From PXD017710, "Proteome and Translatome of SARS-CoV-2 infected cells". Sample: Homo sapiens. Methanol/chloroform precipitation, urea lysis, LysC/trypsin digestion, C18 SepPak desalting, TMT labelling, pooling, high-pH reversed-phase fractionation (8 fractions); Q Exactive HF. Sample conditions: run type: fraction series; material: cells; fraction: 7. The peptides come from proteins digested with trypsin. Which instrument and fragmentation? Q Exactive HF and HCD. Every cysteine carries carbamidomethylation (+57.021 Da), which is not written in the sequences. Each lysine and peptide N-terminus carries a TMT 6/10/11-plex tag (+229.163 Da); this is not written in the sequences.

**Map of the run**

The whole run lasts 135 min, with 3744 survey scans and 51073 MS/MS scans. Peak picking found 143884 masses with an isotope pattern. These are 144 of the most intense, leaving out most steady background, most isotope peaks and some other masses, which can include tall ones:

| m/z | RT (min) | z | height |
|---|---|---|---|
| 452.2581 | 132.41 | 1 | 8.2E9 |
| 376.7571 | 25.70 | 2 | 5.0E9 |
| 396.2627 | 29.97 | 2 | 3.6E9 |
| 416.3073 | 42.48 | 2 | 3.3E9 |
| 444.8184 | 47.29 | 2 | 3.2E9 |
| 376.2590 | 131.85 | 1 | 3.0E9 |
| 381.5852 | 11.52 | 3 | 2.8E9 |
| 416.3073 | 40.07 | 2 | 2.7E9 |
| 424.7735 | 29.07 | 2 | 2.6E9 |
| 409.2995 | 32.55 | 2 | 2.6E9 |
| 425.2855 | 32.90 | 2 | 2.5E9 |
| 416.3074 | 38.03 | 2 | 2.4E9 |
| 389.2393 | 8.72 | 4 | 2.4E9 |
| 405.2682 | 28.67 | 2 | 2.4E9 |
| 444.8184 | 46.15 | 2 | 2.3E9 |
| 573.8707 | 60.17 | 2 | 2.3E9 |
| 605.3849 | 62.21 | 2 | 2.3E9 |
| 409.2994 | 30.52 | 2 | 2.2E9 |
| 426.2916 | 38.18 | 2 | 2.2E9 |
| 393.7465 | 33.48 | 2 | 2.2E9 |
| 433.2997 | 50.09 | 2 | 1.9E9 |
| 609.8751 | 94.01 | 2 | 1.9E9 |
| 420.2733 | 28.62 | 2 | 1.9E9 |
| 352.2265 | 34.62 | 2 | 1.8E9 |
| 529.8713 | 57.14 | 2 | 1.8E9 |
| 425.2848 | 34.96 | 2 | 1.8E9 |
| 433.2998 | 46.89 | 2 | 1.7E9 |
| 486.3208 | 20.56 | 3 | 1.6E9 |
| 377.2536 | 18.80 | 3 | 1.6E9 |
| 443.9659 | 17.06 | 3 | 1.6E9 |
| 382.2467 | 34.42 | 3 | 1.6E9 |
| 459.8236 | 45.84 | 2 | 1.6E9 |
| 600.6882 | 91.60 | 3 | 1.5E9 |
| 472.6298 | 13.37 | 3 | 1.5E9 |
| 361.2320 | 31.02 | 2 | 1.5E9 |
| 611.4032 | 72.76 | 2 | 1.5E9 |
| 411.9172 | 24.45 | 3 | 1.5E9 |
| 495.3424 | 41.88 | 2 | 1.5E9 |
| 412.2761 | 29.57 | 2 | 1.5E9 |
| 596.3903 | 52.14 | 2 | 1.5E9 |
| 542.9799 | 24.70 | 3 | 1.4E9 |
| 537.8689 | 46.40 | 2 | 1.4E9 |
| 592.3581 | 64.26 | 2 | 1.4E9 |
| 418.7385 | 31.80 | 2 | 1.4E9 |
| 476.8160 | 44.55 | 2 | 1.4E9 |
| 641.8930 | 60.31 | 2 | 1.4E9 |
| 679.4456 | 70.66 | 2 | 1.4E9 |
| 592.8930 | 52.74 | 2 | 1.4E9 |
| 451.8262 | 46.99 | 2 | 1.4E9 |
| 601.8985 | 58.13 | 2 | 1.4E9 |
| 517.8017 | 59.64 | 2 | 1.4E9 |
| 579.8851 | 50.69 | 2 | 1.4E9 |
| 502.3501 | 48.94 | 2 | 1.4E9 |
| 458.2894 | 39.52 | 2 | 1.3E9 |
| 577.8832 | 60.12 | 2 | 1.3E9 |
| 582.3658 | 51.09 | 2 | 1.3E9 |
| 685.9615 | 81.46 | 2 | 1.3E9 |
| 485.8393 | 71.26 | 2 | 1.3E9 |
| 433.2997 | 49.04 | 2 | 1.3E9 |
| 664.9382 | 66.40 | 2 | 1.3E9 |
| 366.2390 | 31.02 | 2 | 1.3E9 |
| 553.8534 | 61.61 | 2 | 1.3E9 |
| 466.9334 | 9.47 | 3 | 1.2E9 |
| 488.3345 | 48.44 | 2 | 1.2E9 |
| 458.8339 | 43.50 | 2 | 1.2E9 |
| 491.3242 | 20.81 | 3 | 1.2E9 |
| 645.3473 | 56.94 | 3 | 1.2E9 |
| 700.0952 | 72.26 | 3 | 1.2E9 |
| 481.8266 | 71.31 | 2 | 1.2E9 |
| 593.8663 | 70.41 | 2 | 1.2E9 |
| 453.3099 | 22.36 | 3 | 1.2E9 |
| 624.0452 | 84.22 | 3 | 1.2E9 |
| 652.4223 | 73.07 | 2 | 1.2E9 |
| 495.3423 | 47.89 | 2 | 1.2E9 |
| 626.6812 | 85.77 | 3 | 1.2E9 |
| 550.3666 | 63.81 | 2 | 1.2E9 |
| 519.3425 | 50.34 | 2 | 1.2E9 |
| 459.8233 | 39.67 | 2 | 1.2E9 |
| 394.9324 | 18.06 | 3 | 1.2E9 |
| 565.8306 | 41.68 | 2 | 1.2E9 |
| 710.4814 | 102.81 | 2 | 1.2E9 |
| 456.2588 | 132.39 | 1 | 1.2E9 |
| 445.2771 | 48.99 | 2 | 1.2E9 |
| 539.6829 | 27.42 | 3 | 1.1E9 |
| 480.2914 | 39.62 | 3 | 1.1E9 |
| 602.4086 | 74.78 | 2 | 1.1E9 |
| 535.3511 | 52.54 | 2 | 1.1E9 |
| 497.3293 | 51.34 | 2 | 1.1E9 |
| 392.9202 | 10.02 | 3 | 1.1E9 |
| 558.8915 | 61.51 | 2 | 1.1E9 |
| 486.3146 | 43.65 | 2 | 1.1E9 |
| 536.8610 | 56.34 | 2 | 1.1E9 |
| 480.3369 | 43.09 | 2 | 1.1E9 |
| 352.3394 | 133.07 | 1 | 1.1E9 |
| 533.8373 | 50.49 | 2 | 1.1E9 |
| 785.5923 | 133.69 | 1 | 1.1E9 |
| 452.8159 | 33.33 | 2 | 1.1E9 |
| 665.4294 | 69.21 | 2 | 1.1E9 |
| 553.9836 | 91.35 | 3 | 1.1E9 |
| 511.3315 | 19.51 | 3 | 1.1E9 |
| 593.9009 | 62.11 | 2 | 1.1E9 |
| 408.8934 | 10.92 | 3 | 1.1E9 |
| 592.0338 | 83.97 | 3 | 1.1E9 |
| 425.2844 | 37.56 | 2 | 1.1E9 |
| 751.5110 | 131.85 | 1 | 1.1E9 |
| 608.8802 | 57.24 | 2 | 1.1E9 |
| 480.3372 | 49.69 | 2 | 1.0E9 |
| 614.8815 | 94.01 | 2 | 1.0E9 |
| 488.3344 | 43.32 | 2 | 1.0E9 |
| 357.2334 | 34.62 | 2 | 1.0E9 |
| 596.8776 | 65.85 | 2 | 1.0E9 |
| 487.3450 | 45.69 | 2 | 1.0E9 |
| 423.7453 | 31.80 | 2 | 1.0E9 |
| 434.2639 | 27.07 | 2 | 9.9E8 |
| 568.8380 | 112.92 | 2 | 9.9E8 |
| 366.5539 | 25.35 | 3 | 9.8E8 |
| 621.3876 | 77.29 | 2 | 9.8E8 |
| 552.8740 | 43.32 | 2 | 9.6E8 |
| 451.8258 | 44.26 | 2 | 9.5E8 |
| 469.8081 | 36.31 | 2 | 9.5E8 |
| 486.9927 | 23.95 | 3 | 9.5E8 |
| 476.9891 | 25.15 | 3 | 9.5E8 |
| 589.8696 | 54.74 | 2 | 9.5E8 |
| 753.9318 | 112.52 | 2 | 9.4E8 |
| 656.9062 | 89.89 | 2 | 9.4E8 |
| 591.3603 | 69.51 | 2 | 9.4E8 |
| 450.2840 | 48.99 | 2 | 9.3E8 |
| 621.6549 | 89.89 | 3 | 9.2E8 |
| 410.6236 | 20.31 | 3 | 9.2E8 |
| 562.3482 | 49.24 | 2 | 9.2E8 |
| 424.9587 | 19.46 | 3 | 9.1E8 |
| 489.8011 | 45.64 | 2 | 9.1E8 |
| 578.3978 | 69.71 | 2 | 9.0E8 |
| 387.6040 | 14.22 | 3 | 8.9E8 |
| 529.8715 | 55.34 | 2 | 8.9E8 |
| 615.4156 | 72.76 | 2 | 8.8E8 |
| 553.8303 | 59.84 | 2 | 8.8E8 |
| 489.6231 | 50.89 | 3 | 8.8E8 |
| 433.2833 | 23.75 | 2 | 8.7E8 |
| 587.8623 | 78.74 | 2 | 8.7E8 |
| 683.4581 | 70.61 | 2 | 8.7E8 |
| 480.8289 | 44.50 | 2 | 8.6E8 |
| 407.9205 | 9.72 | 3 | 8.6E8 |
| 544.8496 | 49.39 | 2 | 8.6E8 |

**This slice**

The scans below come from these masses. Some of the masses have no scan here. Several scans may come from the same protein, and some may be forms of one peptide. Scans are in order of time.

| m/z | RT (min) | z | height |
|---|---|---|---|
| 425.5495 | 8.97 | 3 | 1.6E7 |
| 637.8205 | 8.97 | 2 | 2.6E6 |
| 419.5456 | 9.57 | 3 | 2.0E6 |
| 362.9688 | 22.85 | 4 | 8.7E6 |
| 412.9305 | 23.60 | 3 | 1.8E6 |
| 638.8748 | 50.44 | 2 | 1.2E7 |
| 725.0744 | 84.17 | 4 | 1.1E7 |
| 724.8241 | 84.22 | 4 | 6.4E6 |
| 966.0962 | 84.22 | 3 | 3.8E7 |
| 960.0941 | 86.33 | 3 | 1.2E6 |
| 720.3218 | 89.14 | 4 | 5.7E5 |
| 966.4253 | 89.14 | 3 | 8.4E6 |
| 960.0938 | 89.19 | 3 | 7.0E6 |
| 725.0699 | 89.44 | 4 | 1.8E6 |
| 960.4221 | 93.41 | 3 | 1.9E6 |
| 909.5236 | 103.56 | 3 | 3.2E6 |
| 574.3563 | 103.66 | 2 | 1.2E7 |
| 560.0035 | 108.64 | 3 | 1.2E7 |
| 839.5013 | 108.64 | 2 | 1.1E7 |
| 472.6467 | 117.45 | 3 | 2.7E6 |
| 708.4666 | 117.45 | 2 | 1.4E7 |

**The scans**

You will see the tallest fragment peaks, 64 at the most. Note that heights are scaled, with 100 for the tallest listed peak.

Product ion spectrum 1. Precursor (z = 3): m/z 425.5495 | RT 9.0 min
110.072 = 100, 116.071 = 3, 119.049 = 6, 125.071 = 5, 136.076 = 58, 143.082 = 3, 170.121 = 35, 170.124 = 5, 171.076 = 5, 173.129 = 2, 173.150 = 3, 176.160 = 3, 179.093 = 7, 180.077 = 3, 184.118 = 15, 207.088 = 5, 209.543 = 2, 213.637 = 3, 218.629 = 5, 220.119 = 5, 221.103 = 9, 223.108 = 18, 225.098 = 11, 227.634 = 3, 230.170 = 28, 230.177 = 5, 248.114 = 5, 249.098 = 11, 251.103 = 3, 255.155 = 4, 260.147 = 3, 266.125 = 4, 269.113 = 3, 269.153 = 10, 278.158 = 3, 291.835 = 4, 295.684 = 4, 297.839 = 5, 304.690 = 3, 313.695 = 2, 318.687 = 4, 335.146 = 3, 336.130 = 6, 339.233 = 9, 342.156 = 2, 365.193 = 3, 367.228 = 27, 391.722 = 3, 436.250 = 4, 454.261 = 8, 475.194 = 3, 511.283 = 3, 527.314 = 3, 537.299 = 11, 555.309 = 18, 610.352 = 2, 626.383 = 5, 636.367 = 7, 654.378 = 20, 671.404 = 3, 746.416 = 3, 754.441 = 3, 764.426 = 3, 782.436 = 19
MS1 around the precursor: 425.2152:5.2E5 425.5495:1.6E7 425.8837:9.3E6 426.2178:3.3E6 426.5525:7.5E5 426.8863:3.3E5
Top hit: HSTVQHSYS
Probability correct: 99%
Lower-ranked matches: n/a
Source protein: Desmoglein-2 (DSG2, Q14126)
Matched peaks:
m/z 110.072: H immonium
m/z 136.076: Y immonium
m/z 184.118: b1++
m/z 207.088: internal HS-H2O
m/z 218.629: b2-H2O++
m/z 225.098: internal HS
m/z 227.634: b2++
m/z 230.170: whole tag
m/z 251.103: y2-H2O+
m/z 266.125: internal QH
m/z 269.113: y2+
m/z 269.153: b3-H2O++
m/z 278.158: b3++
m/z 318.687: b4-H2O++
m/z 339.233: a1+
m/z 365.193: internal VQH
m/z 367.228: b1+
m/z 391.722: b5++
m/z 436.250: b2-H2O+
m/z 454.261: b2+
m/z 475.194: y4-H2O+
m/z 527.314: a3+
m/z 537.299: b3-H2O+
m/z 555.309: b3+
m/z 626.383: a4+
m/z 636.367: b4-H2O+
m/z 654.378: b4+
m/z 754.441: a5+
m/z 764.426: b5-H2O+
m/z 782.436: b5+

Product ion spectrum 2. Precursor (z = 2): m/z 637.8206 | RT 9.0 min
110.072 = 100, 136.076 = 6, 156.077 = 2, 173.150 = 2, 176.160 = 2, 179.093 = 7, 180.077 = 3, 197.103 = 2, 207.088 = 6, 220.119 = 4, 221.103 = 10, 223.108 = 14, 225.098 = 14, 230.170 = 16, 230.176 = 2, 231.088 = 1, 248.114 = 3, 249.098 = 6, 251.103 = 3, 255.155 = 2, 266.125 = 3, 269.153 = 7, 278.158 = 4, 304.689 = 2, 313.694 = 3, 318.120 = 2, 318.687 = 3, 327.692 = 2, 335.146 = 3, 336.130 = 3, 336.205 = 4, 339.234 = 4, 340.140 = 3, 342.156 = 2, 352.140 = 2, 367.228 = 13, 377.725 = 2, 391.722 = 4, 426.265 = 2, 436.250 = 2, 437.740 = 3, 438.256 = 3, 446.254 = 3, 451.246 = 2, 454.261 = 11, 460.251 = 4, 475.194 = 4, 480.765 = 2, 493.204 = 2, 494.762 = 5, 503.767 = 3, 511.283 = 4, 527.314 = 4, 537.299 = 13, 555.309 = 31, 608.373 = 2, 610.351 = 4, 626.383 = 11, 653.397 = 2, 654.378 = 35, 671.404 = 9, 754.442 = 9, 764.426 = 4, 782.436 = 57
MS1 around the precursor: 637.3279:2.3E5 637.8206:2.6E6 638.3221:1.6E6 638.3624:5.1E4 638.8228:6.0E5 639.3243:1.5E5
Same neutral mass as scan 1, in a different charge state and at about the same time. Shared peaks include scan 1's b1+, b2+, b3+, b4+, b5+ and b5++.
Top hit: HSTVQHSYS
Probability correct: 99%
Lower-ranked matches: n/a
Source protein: Desmoglein-2 (DSG2, Q14126)
Matched peaks:
m/z 110.072: H immonium
m/z 136.076: Y immonium
m/z 197.103: internal HS-CO
m/z 207.088: internal HS-H2O
m/z 225.098: internal HS
m/z 230.170: whole tag
m/z 251.103: y2-H2O+
m/z 266.125: internal QH
m/z 318.687: b4-H2O++
m/z 327.692: b4++
m/z 339.234: a1+
m/z 367.228: b1+
m/z 391.722: b5++
m/z 426.265: a2+
m/z 436.250: b2-H2O+
m/z 451.246: b6-H2O++
m/z 454.261: b2+
m/z 460.251: b6++
m/z 475.194: y4-H2O+
m/z 493.204: y4+
m/z 494.762: b7-H2O++
m/z 503.767: b7++
m/z 527.314: a3+
m/z 537.299: b3-H2O+
m/z 555.309: b3+
m/z 626.383: a4+
m/z 654.378: b4+
m/z 754.442: a5+
m/z 764.426: b5-H2O+
m/z 782.436: b5+

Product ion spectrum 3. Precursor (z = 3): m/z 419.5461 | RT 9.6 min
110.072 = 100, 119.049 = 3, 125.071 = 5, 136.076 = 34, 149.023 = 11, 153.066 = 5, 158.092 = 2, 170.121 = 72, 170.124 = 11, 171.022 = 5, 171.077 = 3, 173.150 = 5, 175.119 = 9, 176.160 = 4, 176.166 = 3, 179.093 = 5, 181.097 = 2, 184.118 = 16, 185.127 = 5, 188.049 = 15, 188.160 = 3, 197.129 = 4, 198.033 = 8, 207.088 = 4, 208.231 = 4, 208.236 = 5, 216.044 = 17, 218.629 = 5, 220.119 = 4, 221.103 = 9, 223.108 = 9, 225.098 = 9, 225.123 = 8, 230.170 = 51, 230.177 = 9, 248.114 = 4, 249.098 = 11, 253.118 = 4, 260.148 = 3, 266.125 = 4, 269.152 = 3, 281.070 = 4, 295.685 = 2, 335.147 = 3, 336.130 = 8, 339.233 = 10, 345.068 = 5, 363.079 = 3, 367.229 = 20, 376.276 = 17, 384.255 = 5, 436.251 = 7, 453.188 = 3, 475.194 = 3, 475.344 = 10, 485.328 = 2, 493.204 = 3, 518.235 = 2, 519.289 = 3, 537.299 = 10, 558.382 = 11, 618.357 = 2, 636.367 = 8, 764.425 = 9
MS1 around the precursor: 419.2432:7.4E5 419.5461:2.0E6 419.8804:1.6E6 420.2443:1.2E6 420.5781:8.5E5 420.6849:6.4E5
Relative to scan 2, the neutral mass is about 18.01 Da lighter. The peaks in common include scan 2's b1+ and y4+. Shifted by that mass: scan 2's b2+ to 436.251, b3+ to 537.299, b4+ to 636.367, b5+ to 764.425.
Top hit: HS[Dehydrated]TVQHSYS
Probability correct: 85%
Lower-ranked matches: n/a
Source protein: Desmoglein-2 (DSG2, Q14126)
Matched peaks:
m/z 110.072: H immonium
m/z 136.076: Y immonium
m/z 184.118: b1++
m/z 218.629: b2++
m/z 230.170: whole tag
m/z 260.148: b3-H2O++
m/z 269.152: b3++
m/z 339.233: a1+
m/z 367.229: b1+
m/z 436.251: b2+
m/z 475.194: y4-H2O+
m/z 493.204: y4+
m/z 519.289: b3-H2O+
m/z 537.299: b3+
m/z 618.357: b4-H2O+
m/z 636.367: b4+
m/z 764.425: b5+

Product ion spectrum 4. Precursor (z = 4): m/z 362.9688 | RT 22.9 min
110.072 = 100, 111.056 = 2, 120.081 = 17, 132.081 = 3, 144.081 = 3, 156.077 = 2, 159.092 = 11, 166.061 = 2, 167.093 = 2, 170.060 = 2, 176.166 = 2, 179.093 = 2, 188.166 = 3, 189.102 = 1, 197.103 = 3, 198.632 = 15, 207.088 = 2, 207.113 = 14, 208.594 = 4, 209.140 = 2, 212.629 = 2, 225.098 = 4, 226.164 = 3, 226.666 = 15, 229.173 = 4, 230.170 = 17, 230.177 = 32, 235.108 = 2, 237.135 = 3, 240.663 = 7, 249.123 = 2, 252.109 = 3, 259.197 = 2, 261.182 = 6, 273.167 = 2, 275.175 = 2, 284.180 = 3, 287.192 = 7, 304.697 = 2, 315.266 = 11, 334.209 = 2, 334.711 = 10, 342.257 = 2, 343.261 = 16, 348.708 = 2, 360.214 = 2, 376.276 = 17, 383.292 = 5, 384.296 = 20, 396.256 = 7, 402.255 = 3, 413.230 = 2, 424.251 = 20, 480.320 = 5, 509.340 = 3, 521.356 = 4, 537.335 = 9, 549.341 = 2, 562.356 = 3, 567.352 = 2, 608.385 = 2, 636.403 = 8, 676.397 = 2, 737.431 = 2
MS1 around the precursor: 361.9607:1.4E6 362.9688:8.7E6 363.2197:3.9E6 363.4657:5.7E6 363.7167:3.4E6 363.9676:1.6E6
Top hit: GHIVHNWK
Probability correct: 99%
Lower-ranked matches: n/a
Source protein: Pleckstrin-2 (PLEK2, Q9NYT0)
Matched peaks:
m/z 110.072: H immonium
m/z 159.092: W immonium
m/z 209.140: internal VH-CO
m/z 212.629: b2++
m/z 230.170: whole tag
m/z 237.135: internal VH
m/z 252.109: internal HN
m/z 259.197: a1+
m/z 273.167: y2-NH3++
m/z 287.192: b1+
m/z 376.276: y1+
m/z 396.256: a2+
m/z 424.251: b2+
m/z 509.340: a3+
m/z 537.335: b3+
m/z 562.356: y2+
m/z 636.403: b4+
m/z 676.397: y3+

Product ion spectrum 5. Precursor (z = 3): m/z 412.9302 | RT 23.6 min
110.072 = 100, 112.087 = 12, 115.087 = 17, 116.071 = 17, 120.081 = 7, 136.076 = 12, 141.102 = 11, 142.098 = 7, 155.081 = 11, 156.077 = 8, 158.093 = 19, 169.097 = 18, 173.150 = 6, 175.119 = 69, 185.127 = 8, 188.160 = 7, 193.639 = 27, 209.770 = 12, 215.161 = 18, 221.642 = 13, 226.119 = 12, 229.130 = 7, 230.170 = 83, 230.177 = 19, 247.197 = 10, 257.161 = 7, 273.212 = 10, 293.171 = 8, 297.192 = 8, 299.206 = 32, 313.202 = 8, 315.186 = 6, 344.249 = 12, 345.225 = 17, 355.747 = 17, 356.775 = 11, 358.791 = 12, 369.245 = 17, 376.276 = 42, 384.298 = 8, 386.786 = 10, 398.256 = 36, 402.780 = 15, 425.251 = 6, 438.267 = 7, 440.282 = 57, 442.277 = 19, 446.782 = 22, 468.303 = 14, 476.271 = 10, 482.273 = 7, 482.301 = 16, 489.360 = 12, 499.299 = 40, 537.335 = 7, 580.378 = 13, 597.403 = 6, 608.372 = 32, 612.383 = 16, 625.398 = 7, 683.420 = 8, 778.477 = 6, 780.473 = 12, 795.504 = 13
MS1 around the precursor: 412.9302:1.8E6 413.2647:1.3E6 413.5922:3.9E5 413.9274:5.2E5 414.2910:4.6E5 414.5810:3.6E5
Top hit: RAPALGPAVR
Probability correct: 99%
Lower-ranked matches: n/a
Source protein: Phosphatidylinositol 3-kinase regulatory subunit beta (PIK3R2, O00459)
Matched peaks:
m/z 112.087: R-NH3 immonium
m/z 141.102: internal AP-CO
m/z 155.081: internal GP
m/z 158.093: y1-NH3+
m/z 169.097: internal AP
m/z 175.119: y1+
m/z 185.127: internal AL
m/z 193.639: b1++
m/z 221.642: y4++
m/z 226.119: internal GPA
m/z 230.170: whole tag
m/z 257.161: y2-NH3+
m/z 313.202: b4++
m/z 345.225: y3+
m/z 398.256: b6++
m/z 425.251: y4-NH3+
m/z 438.267: b7-NH3++
m/z 440.282: b2-NH3+
m/z 442.277: y4+
m/z 446.782: b7++
m/z 482.273: y5-NH3+
m/z 482.301: b8++
m/z 499.299: y5+
m/z 537.335: b3-NH3+
m/z 597.403: a4+
m/z 608.372: b4-NH3+
m/z 612.383: y6+
m/z 625.398: b4+
m/z 683.420: y7+
m/z 778.477: b6-NH3+
m/z 780.473: y8+
m/z 795.504: b6+

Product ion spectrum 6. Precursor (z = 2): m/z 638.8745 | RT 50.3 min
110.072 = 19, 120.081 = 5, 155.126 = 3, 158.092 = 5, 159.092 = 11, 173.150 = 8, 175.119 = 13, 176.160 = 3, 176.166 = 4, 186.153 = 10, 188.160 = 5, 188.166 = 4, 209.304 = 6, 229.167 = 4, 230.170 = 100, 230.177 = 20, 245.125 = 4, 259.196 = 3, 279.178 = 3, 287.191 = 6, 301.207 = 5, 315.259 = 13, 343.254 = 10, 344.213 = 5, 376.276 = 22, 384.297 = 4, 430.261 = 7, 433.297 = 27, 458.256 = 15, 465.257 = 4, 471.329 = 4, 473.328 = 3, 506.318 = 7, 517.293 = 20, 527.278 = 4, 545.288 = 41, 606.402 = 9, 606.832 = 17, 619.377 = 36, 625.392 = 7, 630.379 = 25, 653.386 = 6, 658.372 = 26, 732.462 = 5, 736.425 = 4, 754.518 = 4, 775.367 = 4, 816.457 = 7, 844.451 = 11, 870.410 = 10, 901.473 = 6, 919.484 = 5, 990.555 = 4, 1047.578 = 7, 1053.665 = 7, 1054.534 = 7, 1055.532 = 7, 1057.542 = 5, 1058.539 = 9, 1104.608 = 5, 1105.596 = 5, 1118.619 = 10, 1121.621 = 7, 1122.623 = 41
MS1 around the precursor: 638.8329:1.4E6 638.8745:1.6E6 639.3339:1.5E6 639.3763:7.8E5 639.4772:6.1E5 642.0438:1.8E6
Top hit: GGNSIWGK
Probability correct: 99%
Lower-ranked matches: n/a
Source protein: Peptidyl-prolyl cis-trans isomerase-like 3 (PPIL3, Q9H2H8)
Matched peaks:
m/z 159.092: W immonium
m/z 230.170: whole tag
m/z 259.196: a1+
m/z 287.191: b1+
m/z 344.213: b2+
m/z 376.276: y1+
m/z 430.261: a3+
m/z 433.297: y2+
m/z 458.256: b3+
m/z 517.293: a4+
m/z 527.278: b4-H2O+
m/z 545.288: b4+
m/z 619.377: y3+
m/z 630.379: a5+
m/z 658.372: b5+
m/z 732.462: y4+
m/z 816.457: a6+
m/z 844.451: b6+
m/z 901.473: b7+
m/z 990.555: y7+

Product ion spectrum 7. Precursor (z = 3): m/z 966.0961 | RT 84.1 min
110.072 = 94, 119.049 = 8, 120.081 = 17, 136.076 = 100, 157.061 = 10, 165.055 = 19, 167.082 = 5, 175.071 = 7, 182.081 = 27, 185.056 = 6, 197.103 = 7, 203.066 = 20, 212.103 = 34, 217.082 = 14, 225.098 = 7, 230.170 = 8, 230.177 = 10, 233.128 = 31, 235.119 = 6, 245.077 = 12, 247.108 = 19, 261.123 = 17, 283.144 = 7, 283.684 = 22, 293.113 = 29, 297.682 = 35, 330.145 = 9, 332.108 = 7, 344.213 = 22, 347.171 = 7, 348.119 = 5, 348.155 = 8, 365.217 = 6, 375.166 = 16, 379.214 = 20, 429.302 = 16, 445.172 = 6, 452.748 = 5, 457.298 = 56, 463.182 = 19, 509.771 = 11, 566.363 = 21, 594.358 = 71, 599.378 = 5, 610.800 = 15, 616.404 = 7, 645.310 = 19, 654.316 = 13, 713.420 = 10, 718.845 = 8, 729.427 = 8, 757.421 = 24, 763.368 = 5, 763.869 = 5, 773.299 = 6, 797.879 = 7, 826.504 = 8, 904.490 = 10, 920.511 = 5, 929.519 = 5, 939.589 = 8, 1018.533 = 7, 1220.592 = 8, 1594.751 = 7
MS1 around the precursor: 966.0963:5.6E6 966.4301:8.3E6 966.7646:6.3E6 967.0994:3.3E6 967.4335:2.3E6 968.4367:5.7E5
Top hit: NLHYFNSDSFASHPNYPYSDEY
Probability correct: 99%
Lower-ranked matches: n/a
Source protein: Aldo-keto reductase family 1 member C3 (AKR1C3, P42330)
Matched peaks:
m/z 110.072: H immonium
m/z 120.081: F immonium
m/z 136.076: Y immonium
m/z 175.071: internal SD-CO
m/z 182.081: y1+
m/z 185.056: internal SD-H2O
m/z 197.103: internal SH-CO
m/z 203.066: internal SD
m/z 212.103: internal PN
m/z 217.082: internal DE-CO
m/z 225.098: internal SH
m/z 230.170: whole tag
m/z 233.128: internal YP-CO
m/z 235.119: internal HP
m/z 245.077: internal DE
m/z 261.123: internal YP
m/z 293.113: y2-H2O+
m/z 297.682: b3++
m/z 330.145: internal PYS-H2O
m/z 332.108: internal SDE
m/z 344.213: b1+
m/z 348.155: internal PYS
m/z 375.166: internal PNY
m/z 379.214: b4++
m/z 429.302: a2+
m/z 452.748: b5++
m/z 457.298: b2+
m/z 463.182: internal PYSD
m/z 509.771: b6++
m/z 566.363: a3+
m/z 594.358: b3+
m/z 610.800: b8++
m/z 645.310: b9-H2O++
m/z 654.316: b9++
m/z 718.845: b10-H2O++
m/z 729.427: a4+
m/z 757.421: b4+
m/z 763.368: b11++
m/z 763.869: b11++ M+1
m/z 773.299: y6+
m/z 797.879: b12-H2O++
m/z 904.490: b5+
m/z 1018.533: b6+
m/z 1220.592: b8+
m/z 1594.751: b12-H2O+

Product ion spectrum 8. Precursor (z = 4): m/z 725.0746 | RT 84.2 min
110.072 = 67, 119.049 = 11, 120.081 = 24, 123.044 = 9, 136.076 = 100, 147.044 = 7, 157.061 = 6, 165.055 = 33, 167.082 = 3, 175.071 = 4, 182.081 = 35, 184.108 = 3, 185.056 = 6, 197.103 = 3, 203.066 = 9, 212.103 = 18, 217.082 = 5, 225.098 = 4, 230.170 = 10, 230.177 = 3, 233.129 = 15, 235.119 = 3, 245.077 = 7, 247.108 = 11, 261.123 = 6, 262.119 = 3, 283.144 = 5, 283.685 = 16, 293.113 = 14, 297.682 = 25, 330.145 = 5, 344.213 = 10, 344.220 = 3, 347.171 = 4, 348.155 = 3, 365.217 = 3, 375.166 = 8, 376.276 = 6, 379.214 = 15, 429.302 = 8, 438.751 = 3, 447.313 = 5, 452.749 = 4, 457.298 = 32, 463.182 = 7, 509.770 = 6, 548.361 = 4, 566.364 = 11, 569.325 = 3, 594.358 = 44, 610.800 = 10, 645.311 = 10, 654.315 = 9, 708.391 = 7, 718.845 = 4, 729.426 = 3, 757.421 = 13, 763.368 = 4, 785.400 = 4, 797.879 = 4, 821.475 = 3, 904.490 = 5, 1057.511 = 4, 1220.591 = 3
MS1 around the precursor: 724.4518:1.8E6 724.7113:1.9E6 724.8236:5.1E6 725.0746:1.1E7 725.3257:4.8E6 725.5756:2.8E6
Top hit: NLHYFNSDSFASHPNYPYSDEY isolated at M+1
Probability correct: 90%
Lower-ranked matches: n/a
Source protein: Aldo-keto reductase family 1 member C3 (AKR1C3, P42330)
Matched peaks:
m/z 110.072: H immonium
m/z 120.081: F immonium
m/z 136.076: Y immonium
m/z 175.071: internal SD-CO
m/z 182.081: y1+
m/z 184.108: internal PN-CO
m/z 185.056: internal SD-H2O
m/z 197.103: internal SH-CO
m/z 203.066: internal SD
m/z 212.103: internal PN
m/z 217.082: internal DE-CO
m/z 225.098: internal SH
m/z 230.170: whole tag
m/z 233.129: internal YP-CO
m/z 235.119: internal HP
m/z 245.077: internal DE
m/z 261.123: internal YP
m/z 262.119: internal FN
m/z 293.113: y2-H2O+
m/z 297.682: b3++
m/z 330.145: internal PYS-H2O
m/z 344.213: b1+
m/z 348.155: internal PYS
m/z 375.166: internal PNY
m/z 379.214: b4++
m/z 429.302: a2+
m/z 452.749: b5++
m/z 457.298: b2+
m/z 463.182: internal PYSD
m/z 509.770: b6++
m/z 566.364: a3+
m/z 594.358: b3+
m/z 610.800: b8++
m/z 645.311: b9-H2O++
m/z 654.315: b9++
m/z 718.845: b10-H2O++
m/z 729.426: a4+
m/z 757.421: b4+
m/z 763.368: b11++
m/z 797.879: b12-H2O++
m/z 904.490: b5+
m/z 1220.591: b8+

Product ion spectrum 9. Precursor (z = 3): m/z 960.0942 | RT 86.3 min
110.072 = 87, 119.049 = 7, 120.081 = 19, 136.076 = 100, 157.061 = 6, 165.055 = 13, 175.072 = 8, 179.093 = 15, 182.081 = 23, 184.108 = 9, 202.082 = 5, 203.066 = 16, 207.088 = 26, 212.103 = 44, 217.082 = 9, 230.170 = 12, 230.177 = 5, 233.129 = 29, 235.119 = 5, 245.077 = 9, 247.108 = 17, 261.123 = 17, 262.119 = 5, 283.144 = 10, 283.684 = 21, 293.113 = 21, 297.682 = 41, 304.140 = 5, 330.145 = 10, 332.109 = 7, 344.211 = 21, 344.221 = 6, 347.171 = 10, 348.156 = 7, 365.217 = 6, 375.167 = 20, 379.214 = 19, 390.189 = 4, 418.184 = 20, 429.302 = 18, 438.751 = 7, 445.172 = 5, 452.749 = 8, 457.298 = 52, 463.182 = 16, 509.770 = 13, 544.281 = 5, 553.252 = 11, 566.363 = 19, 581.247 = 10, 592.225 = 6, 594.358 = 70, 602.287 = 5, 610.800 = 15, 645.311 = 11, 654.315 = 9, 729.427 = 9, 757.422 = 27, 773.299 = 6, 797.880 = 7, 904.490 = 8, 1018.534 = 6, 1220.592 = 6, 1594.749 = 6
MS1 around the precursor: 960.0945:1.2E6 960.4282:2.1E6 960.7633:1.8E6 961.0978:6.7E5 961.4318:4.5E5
Top hit: NLHYFNSDS[Dehydrated]FASHPNYPYSDEY
Probability correct: 45%
Lower-ranked matches: NLHYFNSDSFAS[Dehydrated]HPNYPYSDEY - 40%
Source protein: Aldo-keto reductase family 1 member C3 (AKR1C3, P42330)
Matched peaks for the first candidate:
m/z 110.072: H immonium
m/z 120.081: F immonium
m/z 136.076: Y immonium
m/z 175.072: internal SD-CO
m/z 182.081: y1+
m/z 184.108: internal PN-CO
m/z 202.082: internal NS
m/z 203.066: internal SD
m/z 212.103: internal PN
m/z 217.082: internal DE-CO
m/z 230.170: whole tag
m/z 233.129: internal YP-CO
m/z 235.119: internal HP
m/z 245.077: internal DE
m/z 261.123: internal YP
m/z 262.119: internal FN
m/z 293.113: y2-H2O+
m/z 297.682: b3++
m/z 330.145: internal PYS-H2O
m/z 332.109: internal SDE
m/z 344.211: b1+
m/z 348.156: internal PYS
m/z 375.167: internal PNY
m/z 379.214: b4++
m/z 429.302: a2+
m/z 452.749: b5++
m/z 457.298: b2+
m/z 463.182: internal PYSD
m/z 509.770: b6++
m/z 544.281: b7-H2O++
m/z 566.363: a3+
m/z 592.225: internal PYSDE
m/z 594.358: b3+
m/z 602.287: b8-NH3++
m/z 610.800: b8++
m/z 645.311: b9++
m/z 729.427: a4+
m/z 757.422: b4+
m/z 773.299: y6+
m/z 797.880: b12++
m/z 904.490: b5+
m/z 1018.534: b6+
m/z 1220.592: b8+
m/z 1594.749: b12+

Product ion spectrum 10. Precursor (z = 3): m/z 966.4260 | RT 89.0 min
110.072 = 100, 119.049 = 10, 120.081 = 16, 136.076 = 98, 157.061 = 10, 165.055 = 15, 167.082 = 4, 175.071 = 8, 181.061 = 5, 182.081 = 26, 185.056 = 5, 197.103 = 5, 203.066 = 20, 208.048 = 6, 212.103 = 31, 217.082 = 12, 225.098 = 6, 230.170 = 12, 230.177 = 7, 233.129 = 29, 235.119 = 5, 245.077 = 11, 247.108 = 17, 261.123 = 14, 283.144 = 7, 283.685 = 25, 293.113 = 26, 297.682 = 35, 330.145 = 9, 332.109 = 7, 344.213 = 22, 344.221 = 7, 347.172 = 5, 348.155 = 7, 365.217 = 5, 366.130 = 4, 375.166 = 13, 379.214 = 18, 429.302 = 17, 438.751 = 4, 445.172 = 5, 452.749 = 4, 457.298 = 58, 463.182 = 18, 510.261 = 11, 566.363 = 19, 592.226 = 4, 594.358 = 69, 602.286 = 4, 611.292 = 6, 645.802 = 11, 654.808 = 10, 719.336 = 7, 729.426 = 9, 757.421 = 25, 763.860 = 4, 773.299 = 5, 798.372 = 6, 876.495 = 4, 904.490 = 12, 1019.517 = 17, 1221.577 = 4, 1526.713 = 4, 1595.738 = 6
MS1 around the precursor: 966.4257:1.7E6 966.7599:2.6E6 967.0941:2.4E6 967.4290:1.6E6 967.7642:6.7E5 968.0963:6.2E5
Against scan 7, the neutral mass is about 0.99 Da heavier. The peaks in common include that scan's b3+, b3++, b4+, b4++, b5+, b5++, y1+ and y6+. Shifted by that mass, divided by the ion's charge: scan 7's b6+ to 1019.517, b6++ to 510.261, b8+ to 1221.577, b8++ to 611.292, b9++ to 654.808.
Top hit: NLHYFN[Deamidated]SDSFASHPNYPYSDEY
Probability correct: 99%
Lower-ranked matches: n/a
Source protein: Aldo-keto reductase family 1 member C3 (AKR1C3, P42330)
Matched peaks:
m/z 110.072: H immonium
m/z 120.081: F immonium
m/z 136.076: Y immonium
m/z 175.071: internal N[Deamidated]S-CO
m/z 182.081: y1+
m/z 185.056: internal N[Deamidated]S-H2O
m/z 197.103: internal SH-CO
m/z 203.066: internal N[Deamidated]S
m/z 212.103: internal PN
m/z 217.082: internal DE-CO
m/z 225.098: internal SH
m/z 230.170: whole tag
m/z 233.129: internal YP-CO
m/z 235.119: internal HP
m/z 245.077: internal DE
m/z 261.123: internal YP
m/z 293.113: y2-H2O+
m/z 297.682: b3++
m/z 330.145: internal PYS-H2O
m/z 332.109: internal SDE
m/z 344.213: b1+
m/z 348.155: internal PYS
m/z 366.130: internal YSD
m/z 375.166: internal PNY
m/z 379.214: b4++
m/z 429.302: a2+
m/z 452.749: b5++
m/z 457.298: b2+
m/z 463.182: internal PYSD
m/z 510.261: b6++
m/z 566.363: a3+
m/z 592.226: internal PYSDE
m/z 594.358: b3+
m/z 602.286: b8-H2O++
m/z 611.292: b8++
m/z 645.802: b9-H2O++
m/z 654.808: b9++
m/z 719.336: b10-H2O++
m/z 729.426: a4+
m/z 757.421: b4+
m/z 763.860: b11++
m/z 773.299: y6+
m/z 798.372: b12-H2O++
m/z 876.495: a5+
m/z 904.490: b5+
m/z 1019.517: b6+
m/z 1221.577: b8+
m/z 1526.713: b11+
m/z 1595.738: b12-H2O+

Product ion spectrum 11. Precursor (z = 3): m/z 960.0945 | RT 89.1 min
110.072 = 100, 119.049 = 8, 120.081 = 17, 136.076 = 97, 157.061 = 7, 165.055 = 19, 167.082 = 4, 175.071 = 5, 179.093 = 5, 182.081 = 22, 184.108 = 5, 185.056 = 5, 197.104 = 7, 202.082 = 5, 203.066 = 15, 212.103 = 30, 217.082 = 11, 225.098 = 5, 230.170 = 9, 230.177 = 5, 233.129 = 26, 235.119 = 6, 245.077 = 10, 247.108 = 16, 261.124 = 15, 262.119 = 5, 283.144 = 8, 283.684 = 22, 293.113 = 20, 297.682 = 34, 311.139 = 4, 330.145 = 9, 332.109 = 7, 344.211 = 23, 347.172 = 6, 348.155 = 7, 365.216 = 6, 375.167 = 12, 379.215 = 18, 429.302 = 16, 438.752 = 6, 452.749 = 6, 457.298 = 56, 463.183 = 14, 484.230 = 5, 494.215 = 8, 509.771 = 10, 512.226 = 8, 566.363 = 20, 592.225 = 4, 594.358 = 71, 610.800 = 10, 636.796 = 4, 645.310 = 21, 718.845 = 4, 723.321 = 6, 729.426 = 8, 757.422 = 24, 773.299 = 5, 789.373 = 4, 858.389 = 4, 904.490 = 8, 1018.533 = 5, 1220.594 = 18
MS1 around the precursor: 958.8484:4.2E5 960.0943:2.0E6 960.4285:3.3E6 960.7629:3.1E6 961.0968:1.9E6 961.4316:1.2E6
Against scan 7, the neutral mass is about 18.00 Da lighter. The peaks in common include that scan's b5+, b5++, b6+, b6++, b8+, b8++, y1+ and y6+. Moved by the same mass, divided by the ion's charge: scan 7's b9++ to 645.310.
Top hit: NLHYFNSDS[Dehydrated]FASHPNYPYSDEY
Probability correct: 90%
Lower-ranked matches: n/a
Source protein: Aldo-keto reductase family 1 member C3 (AKR1C3, P42330)
Matched peaks:
m/z 110.072: H immonium
m/z 120.081: F immonium
m/z 136.076: Y immonium
m/z 157.061: internal DS[Dehydrated]-CO
m/z 175.071: internal SD-CO
m/z 182.081: y1+
m/z 184.108: internal PN-CO
m/z 185.056: internal DS[Dehydrated]
m/z 197.104: internal SH-CO
m/z 202.082: internal NS
m/z 203.066: internal SD
m/z 212.103: internal PN
m/z 217.082: internal DE-CO
m/z 225.098: internal SH
m/z 230.170: whole tag
m/z 233.129: internal YP-CO
m/z 235.119: internal HP
m/z 245.077: internal DE
m/z 261.124: internal YP
m/z 262.119: internal FN
m/z 283.144: internal YF-CO
m/z 293.113: y2-H2O+
m/z 297.682: b3++
m/z 311.139: internal YF
m/z 330.145: internal PYS-H2O
m/z 332.109: internal SDE
m/z 344.211: b1+
m/z 348.155: internal PYS
m/z 375.167: internal PNY
m/z 379.215: b4++
m/z 429.302: a2+
m/z 452.749: b5++
m/z 457.298: b2+
m/z 463.183: internal PYSD
m/z 509.771: b6++
m/z 512.226: internal HPNY
m/z 566.363: a3+
m/z 592.225: internal PYSDE
m/z 594.358: b3+
m/z 610.800: b8++
m/z 636.796: b9-NH3++
m/z 645.310: b9++
m/z 718.845: b10++
m/z 729.426: a4+
m/z 757.422: b4+
m/z 773.299: y6+
m/z 789.373: b12-NH3++
m/z 904.490: b5+
m/z 1018.533: b6+
m/z 1220.594: b8+

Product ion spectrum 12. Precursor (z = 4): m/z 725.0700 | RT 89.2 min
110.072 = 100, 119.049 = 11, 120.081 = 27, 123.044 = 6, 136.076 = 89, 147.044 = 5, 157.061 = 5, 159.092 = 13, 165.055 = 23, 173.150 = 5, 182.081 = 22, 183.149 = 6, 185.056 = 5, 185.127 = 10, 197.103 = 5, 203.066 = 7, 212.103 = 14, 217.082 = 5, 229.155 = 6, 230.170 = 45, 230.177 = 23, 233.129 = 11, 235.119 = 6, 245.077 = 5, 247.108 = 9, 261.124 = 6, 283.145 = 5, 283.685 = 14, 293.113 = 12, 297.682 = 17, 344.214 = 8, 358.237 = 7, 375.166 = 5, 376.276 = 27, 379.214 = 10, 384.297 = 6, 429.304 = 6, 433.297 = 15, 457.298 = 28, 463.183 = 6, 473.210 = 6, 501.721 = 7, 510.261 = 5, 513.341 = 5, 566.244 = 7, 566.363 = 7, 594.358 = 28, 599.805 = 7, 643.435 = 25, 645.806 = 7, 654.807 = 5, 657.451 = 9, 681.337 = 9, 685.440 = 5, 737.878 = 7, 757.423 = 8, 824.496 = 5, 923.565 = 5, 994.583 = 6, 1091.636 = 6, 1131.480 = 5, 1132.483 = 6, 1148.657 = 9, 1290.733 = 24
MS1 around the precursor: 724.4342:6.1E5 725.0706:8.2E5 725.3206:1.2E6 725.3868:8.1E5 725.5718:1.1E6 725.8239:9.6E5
The same neutral mass as scan 10, in a different charge state and at about the same time. The peaks in common include that scan's b2+, b3+, b3++, b4+, b4++, b6++, b9++ and y1+.
Top hit: NLHYFN[Deamidated]SDSFASHPNYPYSDEY
Probability correct: 85%
Lower-ranked matches: n/a
Source protein: Aldo-keto reductase family 1 member C3 (AKR1C3, P42330)
Matched peaks:
m/z 110.072: H immonium
m/z 120.081: F immonium
m/z 136.076: Y immonium
m/z 182.081: y1+
m/z 185.056: internal N[Deamidated]S-H2O
m/z 203.066: internal N[Deamidated]S
m/z 212.103: internal PN
m/z 217.082: internal DE-CO
m/z 230.170: whole tag
m/z 233.129: internal YP-CO
m/z 235.119: internal HP
m/z 245.077: internal DE
m/z 261.124: internal YP
m/z 293.113: y2-H2O+
m/z 297.682: b3++
m/z 344.214: b1+
m/z 375.166: internal PNY
m/z 379.214: b4++
m/z 429.304: a2+
m/z 457.298: b2+
m/z 463.183: internal PYSD
m/z 510.261: b6++
m/z 566.363: a3+
m/z 594.358: b3+
m/z 645.806: b9-H2O++
m/z 654.807: b9++
m/z 757.423: b4+

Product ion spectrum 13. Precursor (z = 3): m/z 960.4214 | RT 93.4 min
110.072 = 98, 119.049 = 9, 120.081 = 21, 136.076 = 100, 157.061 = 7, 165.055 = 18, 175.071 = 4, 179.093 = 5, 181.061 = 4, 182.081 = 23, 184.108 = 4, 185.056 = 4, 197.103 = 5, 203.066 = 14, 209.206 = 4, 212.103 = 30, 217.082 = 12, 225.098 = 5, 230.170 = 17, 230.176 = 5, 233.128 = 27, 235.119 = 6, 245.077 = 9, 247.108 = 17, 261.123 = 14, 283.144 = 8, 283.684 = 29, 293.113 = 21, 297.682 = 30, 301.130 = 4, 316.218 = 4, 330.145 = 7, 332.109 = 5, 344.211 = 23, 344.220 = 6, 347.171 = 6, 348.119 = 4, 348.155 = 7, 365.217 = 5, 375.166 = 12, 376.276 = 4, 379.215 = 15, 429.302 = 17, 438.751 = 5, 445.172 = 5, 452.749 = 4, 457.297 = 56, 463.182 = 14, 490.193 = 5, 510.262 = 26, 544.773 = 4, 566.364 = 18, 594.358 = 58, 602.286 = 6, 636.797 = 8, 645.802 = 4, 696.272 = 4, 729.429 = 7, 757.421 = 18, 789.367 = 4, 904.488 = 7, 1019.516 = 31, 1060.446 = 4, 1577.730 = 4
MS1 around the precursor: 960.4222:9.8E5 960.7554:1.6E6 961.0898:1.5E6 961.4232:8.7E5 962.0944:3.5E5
Top hit: NLHYFN[Ammonia-loss]SDSFASHPNYPYSDEY
Probability correct: 40%
Lower-ranked matches: n/a
Source protein: Aldo-keto reductase family 1 member C3 (AKR1C3, P42330), if the peptide is right
Matched peaks:
m/z 110.072: H immonium
m/z 120.081: F immonium
m/z 136.076: Y immonium
m/z 157.061: internal N[Ammonia-loss]S-CO
m/z 175.071: internal SD-CO
m/z 182.081: y1+
m/z 184.108: internal PN-CO
m/z 185.056: internal N[Ammonia-loss]S
m/z 197.103: internal SH-CO
m/z 203.066: internal SD
m/z 212.103: internal PN
m/z 217.082: internal DE-CO
m/z 225.098: internal SH
m/z 230.170: whole tag
m/z 233.128: internal YP-CO
m/z 235.119: internal HP
m/z 245.077: internal DE
m/z 261.123: internal YP
m/z 293.113: y2-H2O+
m/z 297.682: b3++
m/z 301.130: internal HY
m/z 316.218: a1+
m/z 330.145: internal PYS-H2O
m/z 332.109: internal SDE
m/z 344.211: b1+
m/z 348.155: internal PYS
m/z 375.166: internal PNY
m/z 379.215: b4++
m/z 429.302: a2+
m/z 452.749: b5++
m/z 457.297: b2+
m/z 463.182: internal PYSD
m/z 544.773: b7++
m/z 566.364: a3+
m/z 594.358: b3+
m/z 602.286: b8++
m/z 636.797: b9-H2O++
m/z 645.802: b9++
m/z 729.429: a4+
m/z 757.421: b4+
m/z 789.367: b12-H2O++
m/z 904.488: b5+
m/z 1577.730: b12-H2O+

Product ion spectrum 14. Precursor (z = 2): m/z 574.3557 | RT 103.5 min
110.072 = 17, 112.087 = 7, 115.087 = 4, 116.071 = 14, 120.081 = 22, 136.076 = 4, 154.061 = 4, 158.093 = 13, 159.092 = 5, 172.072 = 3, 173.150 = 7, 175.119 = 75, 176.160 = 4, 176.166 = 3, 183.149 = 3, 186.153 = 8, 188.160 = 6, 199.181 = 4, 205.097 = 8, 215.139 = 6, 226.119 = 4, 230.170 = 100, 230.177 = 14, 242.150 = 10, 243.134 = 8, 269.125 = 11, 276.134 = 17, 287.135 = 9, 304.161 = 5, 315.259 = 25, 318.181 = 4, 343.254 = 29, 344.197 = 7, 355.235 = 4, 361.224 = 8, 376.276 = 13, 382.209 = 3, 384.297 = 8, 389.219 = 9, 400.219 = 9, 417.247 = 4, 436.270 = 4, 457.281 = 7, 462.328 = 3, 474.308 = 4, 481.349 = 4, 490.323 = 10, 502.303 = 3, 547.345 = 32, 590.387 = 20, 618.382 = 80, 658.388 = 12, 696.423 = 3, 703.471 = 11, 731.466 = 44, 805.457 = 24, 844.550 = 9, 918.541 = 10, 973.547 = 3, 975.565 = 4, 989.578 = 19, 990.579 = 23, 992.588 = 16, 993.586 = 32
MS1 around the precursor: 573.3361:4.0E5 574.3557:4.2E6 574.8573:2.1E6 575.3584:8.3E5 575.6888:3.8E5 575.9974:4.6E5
Top hit: LFGALLER
Probability correct: 99%
Lower-ranked matches: n/a
Source protein: Nucleolar complex protein 4 homolog (NOC4L, Q9BVI4)
Matched peaks:
m/z 112.087: R-NH3 immonium
m/z 120.081: F immonium
m/z 158.093: y1-NH3+
m/z 175.119: y1+
m/z 205.097: internal FG
m/z 215.139: internal LE-CO
m/z 230.170: whole tag
m/z 242.150: internal GAL
m/z 243.134: internal LE
m/z 276.134: internal FGA
m/z 287.135: y2-NH3+
m/z 304.161: y2+
m/z 315.259: a1+
m/z 343.254: b1+
m/z 355.235: internal GALL
m/z 389.219: internal FGAL
m/z 400.219: y3-NH3+
m/z 417.247: y3+
m/z 462.328: a2+
m/z 490.323: b2+
m/z 547.345: b3+
m/z 590.387: a4+
m/z 618.382: b4+
m/z 658.388: y6+
m/z 703.471: a5+
m/z 731.466: b5+
m/z 805.457: y7+
m/z 844.550: b6+

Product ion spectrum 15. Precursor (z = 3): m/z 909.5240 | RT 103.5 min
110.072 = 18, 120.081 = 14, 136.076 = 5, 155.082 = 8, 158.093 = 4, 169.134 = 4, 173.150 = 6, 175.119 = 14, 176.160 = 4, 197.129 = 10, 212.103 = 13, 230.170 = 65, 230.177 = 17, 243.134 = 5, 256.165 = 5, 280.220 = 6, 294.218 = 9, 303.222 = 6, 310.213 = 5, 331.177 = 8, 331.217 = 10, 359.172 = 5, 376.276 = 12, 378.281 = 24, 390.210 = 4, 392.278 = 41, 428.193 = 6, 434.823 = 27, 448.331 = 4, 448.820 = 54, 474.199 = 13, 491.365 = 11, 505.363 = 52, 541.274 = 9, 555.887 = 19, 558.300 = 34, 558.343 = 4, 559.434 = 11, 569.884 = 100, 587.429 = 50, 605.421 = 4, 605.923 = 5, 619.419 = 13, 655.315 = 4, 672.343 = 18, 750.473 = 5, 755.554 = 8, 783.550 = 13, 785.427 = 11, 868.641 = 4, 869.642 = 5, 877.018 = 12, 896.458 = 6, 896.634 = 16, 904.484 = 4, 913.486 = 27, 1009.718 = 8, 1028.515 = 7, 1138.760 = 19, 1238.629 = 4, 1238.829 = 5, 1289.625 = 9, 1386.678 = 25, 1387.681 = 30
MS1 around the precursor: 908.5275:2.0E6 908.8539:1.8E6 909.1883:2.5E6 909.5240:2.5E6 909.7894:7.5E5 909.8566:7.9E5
Top hit: no confident match

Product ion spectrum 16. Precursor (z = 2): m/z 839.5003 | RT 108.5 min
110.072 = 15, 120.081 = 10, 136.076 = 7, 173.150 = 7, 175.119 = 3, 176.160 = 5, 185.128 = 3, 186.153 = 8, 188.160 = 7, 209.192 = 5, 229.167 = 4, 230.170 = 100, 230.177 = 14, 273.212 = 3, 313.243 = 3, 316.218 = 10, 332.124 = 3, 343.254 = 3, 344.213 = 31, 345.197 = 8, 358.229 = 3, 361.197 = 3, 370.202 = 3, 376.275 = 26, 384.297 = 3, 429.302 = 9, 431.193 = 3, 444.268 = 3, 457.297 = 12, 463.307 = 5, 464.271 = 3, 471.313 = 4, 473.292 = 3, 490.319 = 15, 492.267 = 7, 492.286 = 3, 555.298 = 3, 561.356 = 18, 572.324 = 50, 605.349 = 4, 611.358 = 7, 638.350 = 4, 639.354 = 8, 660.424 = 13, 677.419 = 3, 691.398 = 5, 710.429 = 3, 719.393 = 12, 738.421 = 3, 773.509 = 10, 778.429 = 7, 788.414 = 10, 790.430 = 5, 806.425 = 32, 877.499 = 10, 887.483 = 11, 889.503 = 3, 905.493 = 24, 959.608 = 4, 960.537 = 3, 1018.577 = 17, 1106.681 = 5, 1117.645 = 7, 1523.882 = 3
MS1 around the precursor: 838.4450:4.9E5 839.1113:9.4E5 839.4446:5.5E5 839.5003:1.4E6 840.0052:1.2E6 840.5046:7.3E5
Top hit: NLDFSVIVANK
Probability correct: 99%
Lower-ranked matches: n/a
Source protein: Desmoglein-2 (DSG2, Q14126)
Matched peaks:
m/z 120.081: F immonium
m/z 230.170: whole tag
m/z 316.218: a1+
m/z 344.213: b1+
m/z 376.275: y1+
m/z 429.302: a2+
m/z 457.297: b2+
m/z 473.292: y2-NH3+
m/z 490.319: y2+
m/z 555.298: b3-NH3+
m/z 561.356: y3+
m/z 572.324: b3+
m/z 611.358: y9++
m/z 660.424: y4+
m/z 691.398: a4+
m/z 719.393: b4+
m/z 773.509: y5+
m/z 778.429: a5+
m/z 788.414: b5-H2O+
m/z 806.425: b5+
m/z 877.499: a6+
m/z 887.483: b6-H2O+
m/z 905.493: b6+
m/z 959.608: y7+
m/z 1018.577: b7+
m/z 1106.681: y8+
m/z 1117.645: b8+

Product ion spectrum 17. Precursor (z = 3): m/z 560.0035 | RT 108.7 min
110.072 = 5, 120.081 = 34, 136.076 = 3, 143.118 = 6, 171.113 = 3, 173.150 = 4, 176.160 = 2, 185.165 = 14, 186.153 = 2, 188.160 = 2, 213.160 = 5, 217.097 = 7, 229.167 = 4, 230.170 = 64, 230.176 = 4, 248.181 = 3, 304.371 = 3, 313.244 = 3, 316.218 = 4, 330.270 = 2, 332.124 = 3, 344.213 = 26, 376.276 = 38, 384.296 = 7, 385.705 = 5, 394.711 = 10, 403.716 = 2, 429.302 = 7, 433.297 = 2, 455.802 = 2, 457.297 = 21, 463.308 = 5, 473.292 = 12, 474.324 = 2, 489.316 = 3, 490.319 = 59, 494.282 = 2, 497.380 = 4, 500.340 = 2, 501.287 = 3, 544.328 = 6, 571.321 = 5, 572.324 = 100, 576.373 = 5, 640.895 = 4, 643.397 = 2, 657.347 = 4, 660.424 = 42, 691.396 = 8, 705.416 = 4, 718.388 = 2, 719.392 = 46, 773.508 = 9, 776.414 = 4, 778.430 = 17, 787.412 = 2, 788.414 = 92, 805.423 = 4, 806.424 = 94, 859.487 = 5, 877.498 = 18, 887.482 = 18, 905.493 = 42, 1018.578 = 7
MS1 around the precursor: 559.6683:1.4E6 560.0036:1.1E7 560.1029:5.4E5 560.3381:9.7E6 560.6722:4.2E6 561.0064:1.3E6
The same neutral mass as scan 16, at another charge and at about the same time. Recurring here: that scan's b4+, b5+, b6+, b7+, y1+, y2+, y4+ and y5+.
Top hit: NLDFSVIVANK
Probability correct: 99%
Lower-ranked matches: n/a
Source protein: Desmoglein-2 (DSG2, Q14126)
Matched peaks:
m/z 120.081: F immonium
m/z 143.118: internal VA-CO
m/z 171.113: internal VA
m/z 185.165: internal VI-CO
m/z 213.160: internal VI
m/z 230.170: whole tag
m/z 316.218: a1+
m/z 344.213: b1+
m/z 376.276: y1+
m/z 429.302: a2+
m/z 457.297: b2+
m/z 473.292: y2-NH3+
m/z 490.319: y2+
m/z 544.328: a3+
m/z 572.324: b3+
m/z 643.397: y4-NH3+
m/z 660.424: y4+
m/z 691.396: a4+
m/z 719.392: b4+
m/z 773.508: y5+
m/z 778.430: a5+
m/z 788.414: b5-H2O+
m/z 806.424: b5+
m/z 877.498: a6+
m/z 887.482: b6-H2O+
m/z 905.493: b6+
m/z 1018.578: b7+

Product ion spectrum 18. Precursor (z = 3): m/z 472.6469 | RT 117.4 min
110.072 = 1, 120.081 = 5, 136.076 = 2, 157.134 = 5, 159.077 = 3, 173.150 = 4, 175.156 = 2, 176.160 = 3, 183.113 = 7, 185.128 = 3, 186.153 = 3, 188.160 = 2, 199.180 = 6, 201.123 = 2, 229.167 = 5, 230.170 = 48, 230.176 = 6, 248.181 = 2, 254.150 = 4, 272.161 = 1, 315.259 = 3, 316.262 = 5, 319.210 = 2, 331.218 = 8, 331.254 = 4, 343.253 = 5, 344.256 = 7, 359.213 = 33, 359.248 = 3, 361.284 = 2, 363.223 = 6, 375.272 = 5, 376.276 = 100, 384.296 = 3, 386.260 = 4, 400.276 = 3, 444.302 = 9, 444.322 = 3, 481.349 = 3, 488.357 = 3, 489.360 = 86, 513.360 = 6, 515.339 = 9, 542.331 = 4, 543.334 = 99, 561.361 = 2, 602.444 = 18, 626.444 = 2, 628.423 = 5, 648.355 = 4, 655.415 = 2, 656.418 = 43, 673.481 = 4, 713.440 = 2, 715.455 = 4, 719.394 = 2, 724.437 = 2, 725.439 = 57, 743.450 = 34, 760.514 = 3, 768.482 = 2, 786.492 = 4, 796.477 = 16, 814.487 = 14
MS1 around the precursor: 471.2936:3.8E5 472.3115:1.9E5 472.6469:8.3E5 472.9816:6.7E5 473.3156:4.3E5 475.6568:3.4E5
Top hit: ELALSALLK
Probability correct: 99%
Lower-ranked matches: n/a
Source protein: Nucleolar complex protein 4 homolog (NOC4L, Q9BVI4)
Matched peaks:
m/z 157.134: internal LA-CO
m/z 159.077: internal SA
m/z 183.113: internal LS-H2O
m/z 185.128: internal LA
m/z 201.123: internal LS
m/z 230.170: whole tag
m/z 254.150: internal ALS-H2O
m/z 272.161: internal ALS
m/z 331.218: a1+
m/z 359.213: b1+
m/z 359.248: y1-NH3+
m/z 376.276: y1+
m/z 444.302: a2+
m/z 489.360: y2+
m/z 515.339: a3+
m/z 543.334: b3+
m/z 602.444: y3+
m/z 628.423: a4+
m/z 656.418: b4+
m/z 673.481: y4+
m/z 715.455: a5+
m/z 725.439: b5-H2O+
m/z 743.450: b5+
m/z 760.514: y5+
m/z 786.492: a6+
m/z 796.477: b6-H2O+
m/z 814.487: b6+

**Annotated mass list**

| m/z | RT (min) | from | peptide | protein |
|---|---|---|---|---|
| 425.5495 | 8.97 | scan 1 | HSTVQHSYS | DSG2 |
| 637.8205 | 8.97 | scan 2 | HSTVQHSYS | DSG2 |
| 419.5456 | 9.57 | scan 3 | HS[Dehydrated]TVQHSYS | DSG2 |
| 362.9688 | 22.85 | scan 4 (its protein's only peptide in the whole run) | GHIVHNWK | PLEK2 (rests on one peptide) |
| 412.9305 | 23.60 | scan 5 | RAPALGPAVR | PIK3R2 |
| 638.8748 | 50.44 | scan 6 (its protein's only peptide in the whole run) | GGNSIWGK | PPIL3 (rests on one peptide) |
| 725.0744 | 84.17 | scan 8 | NLHYFNSDSFASHPNYPYSDEY isolated at M+1 | AKR1C3 |
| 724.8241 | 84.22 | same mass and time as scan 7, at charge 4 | NLHYFNSDSFASHPNYPYSDEY | AKR1C3 |
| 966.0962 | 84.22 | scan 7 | NLHYFNSDSFASHPNYPYSDEY | AKR1C3 |
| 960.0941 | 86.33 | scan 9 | NLHYFNSDS[Dehydrated]FASHPNYPYSDEY (site uncertain) | AKR1C3 |
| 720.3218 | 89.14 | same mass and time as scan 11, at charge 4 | NLHYFNSDS[Dehydrated]FASHPNYPYSDEY | AKR1C3 |
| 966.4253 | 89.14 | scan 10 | NLHYFN[Deamidated]SDSFASHPNYPYSDEY | AKR1C3 |
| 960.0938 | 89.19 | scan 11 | NLHYFNSDS[Dehydrated]FASHPNYPYSDEY | AKR1C3 |
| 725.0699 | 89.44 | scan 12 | NLHYFN[Deamidated]SDSFASHPNYPYSDEY | AKR1C3 |
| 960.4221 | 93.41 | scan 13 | NLHYFN[Ammonia-loss]SDSFASHPNYPYSDEY (only a guess) | AKR1C3, if the peptide is right |
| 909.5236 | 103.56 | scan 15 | unlabelled | - |
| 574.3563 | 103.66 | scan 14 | LFGALLER | NOC4L |
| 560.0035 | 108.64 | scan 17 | NLDFSVIVANK | DSG2 |
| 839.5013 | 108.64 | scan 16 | NLDFSVIVANK | DSG2 |
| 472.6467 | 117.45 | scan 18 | ELALSALLK | NOC4L |
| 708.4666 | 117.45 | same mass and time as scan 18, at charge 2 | ELALSALLK | NOC4L |

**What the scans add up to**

- Scans 1, 2, 3, 16 and 17: 2 peptides of Desmoglein-2 (DSG2, Q14126). These scans cover residues 347-357 and 1110-1118 of its 1118 residues.
- Scans 14 and 18: 2 peptides of Nucleolar complex protein 4 homolog (NOC4L, Q9BVI4). These scans cover residues 56-63 and 116-124 of its 516 residues.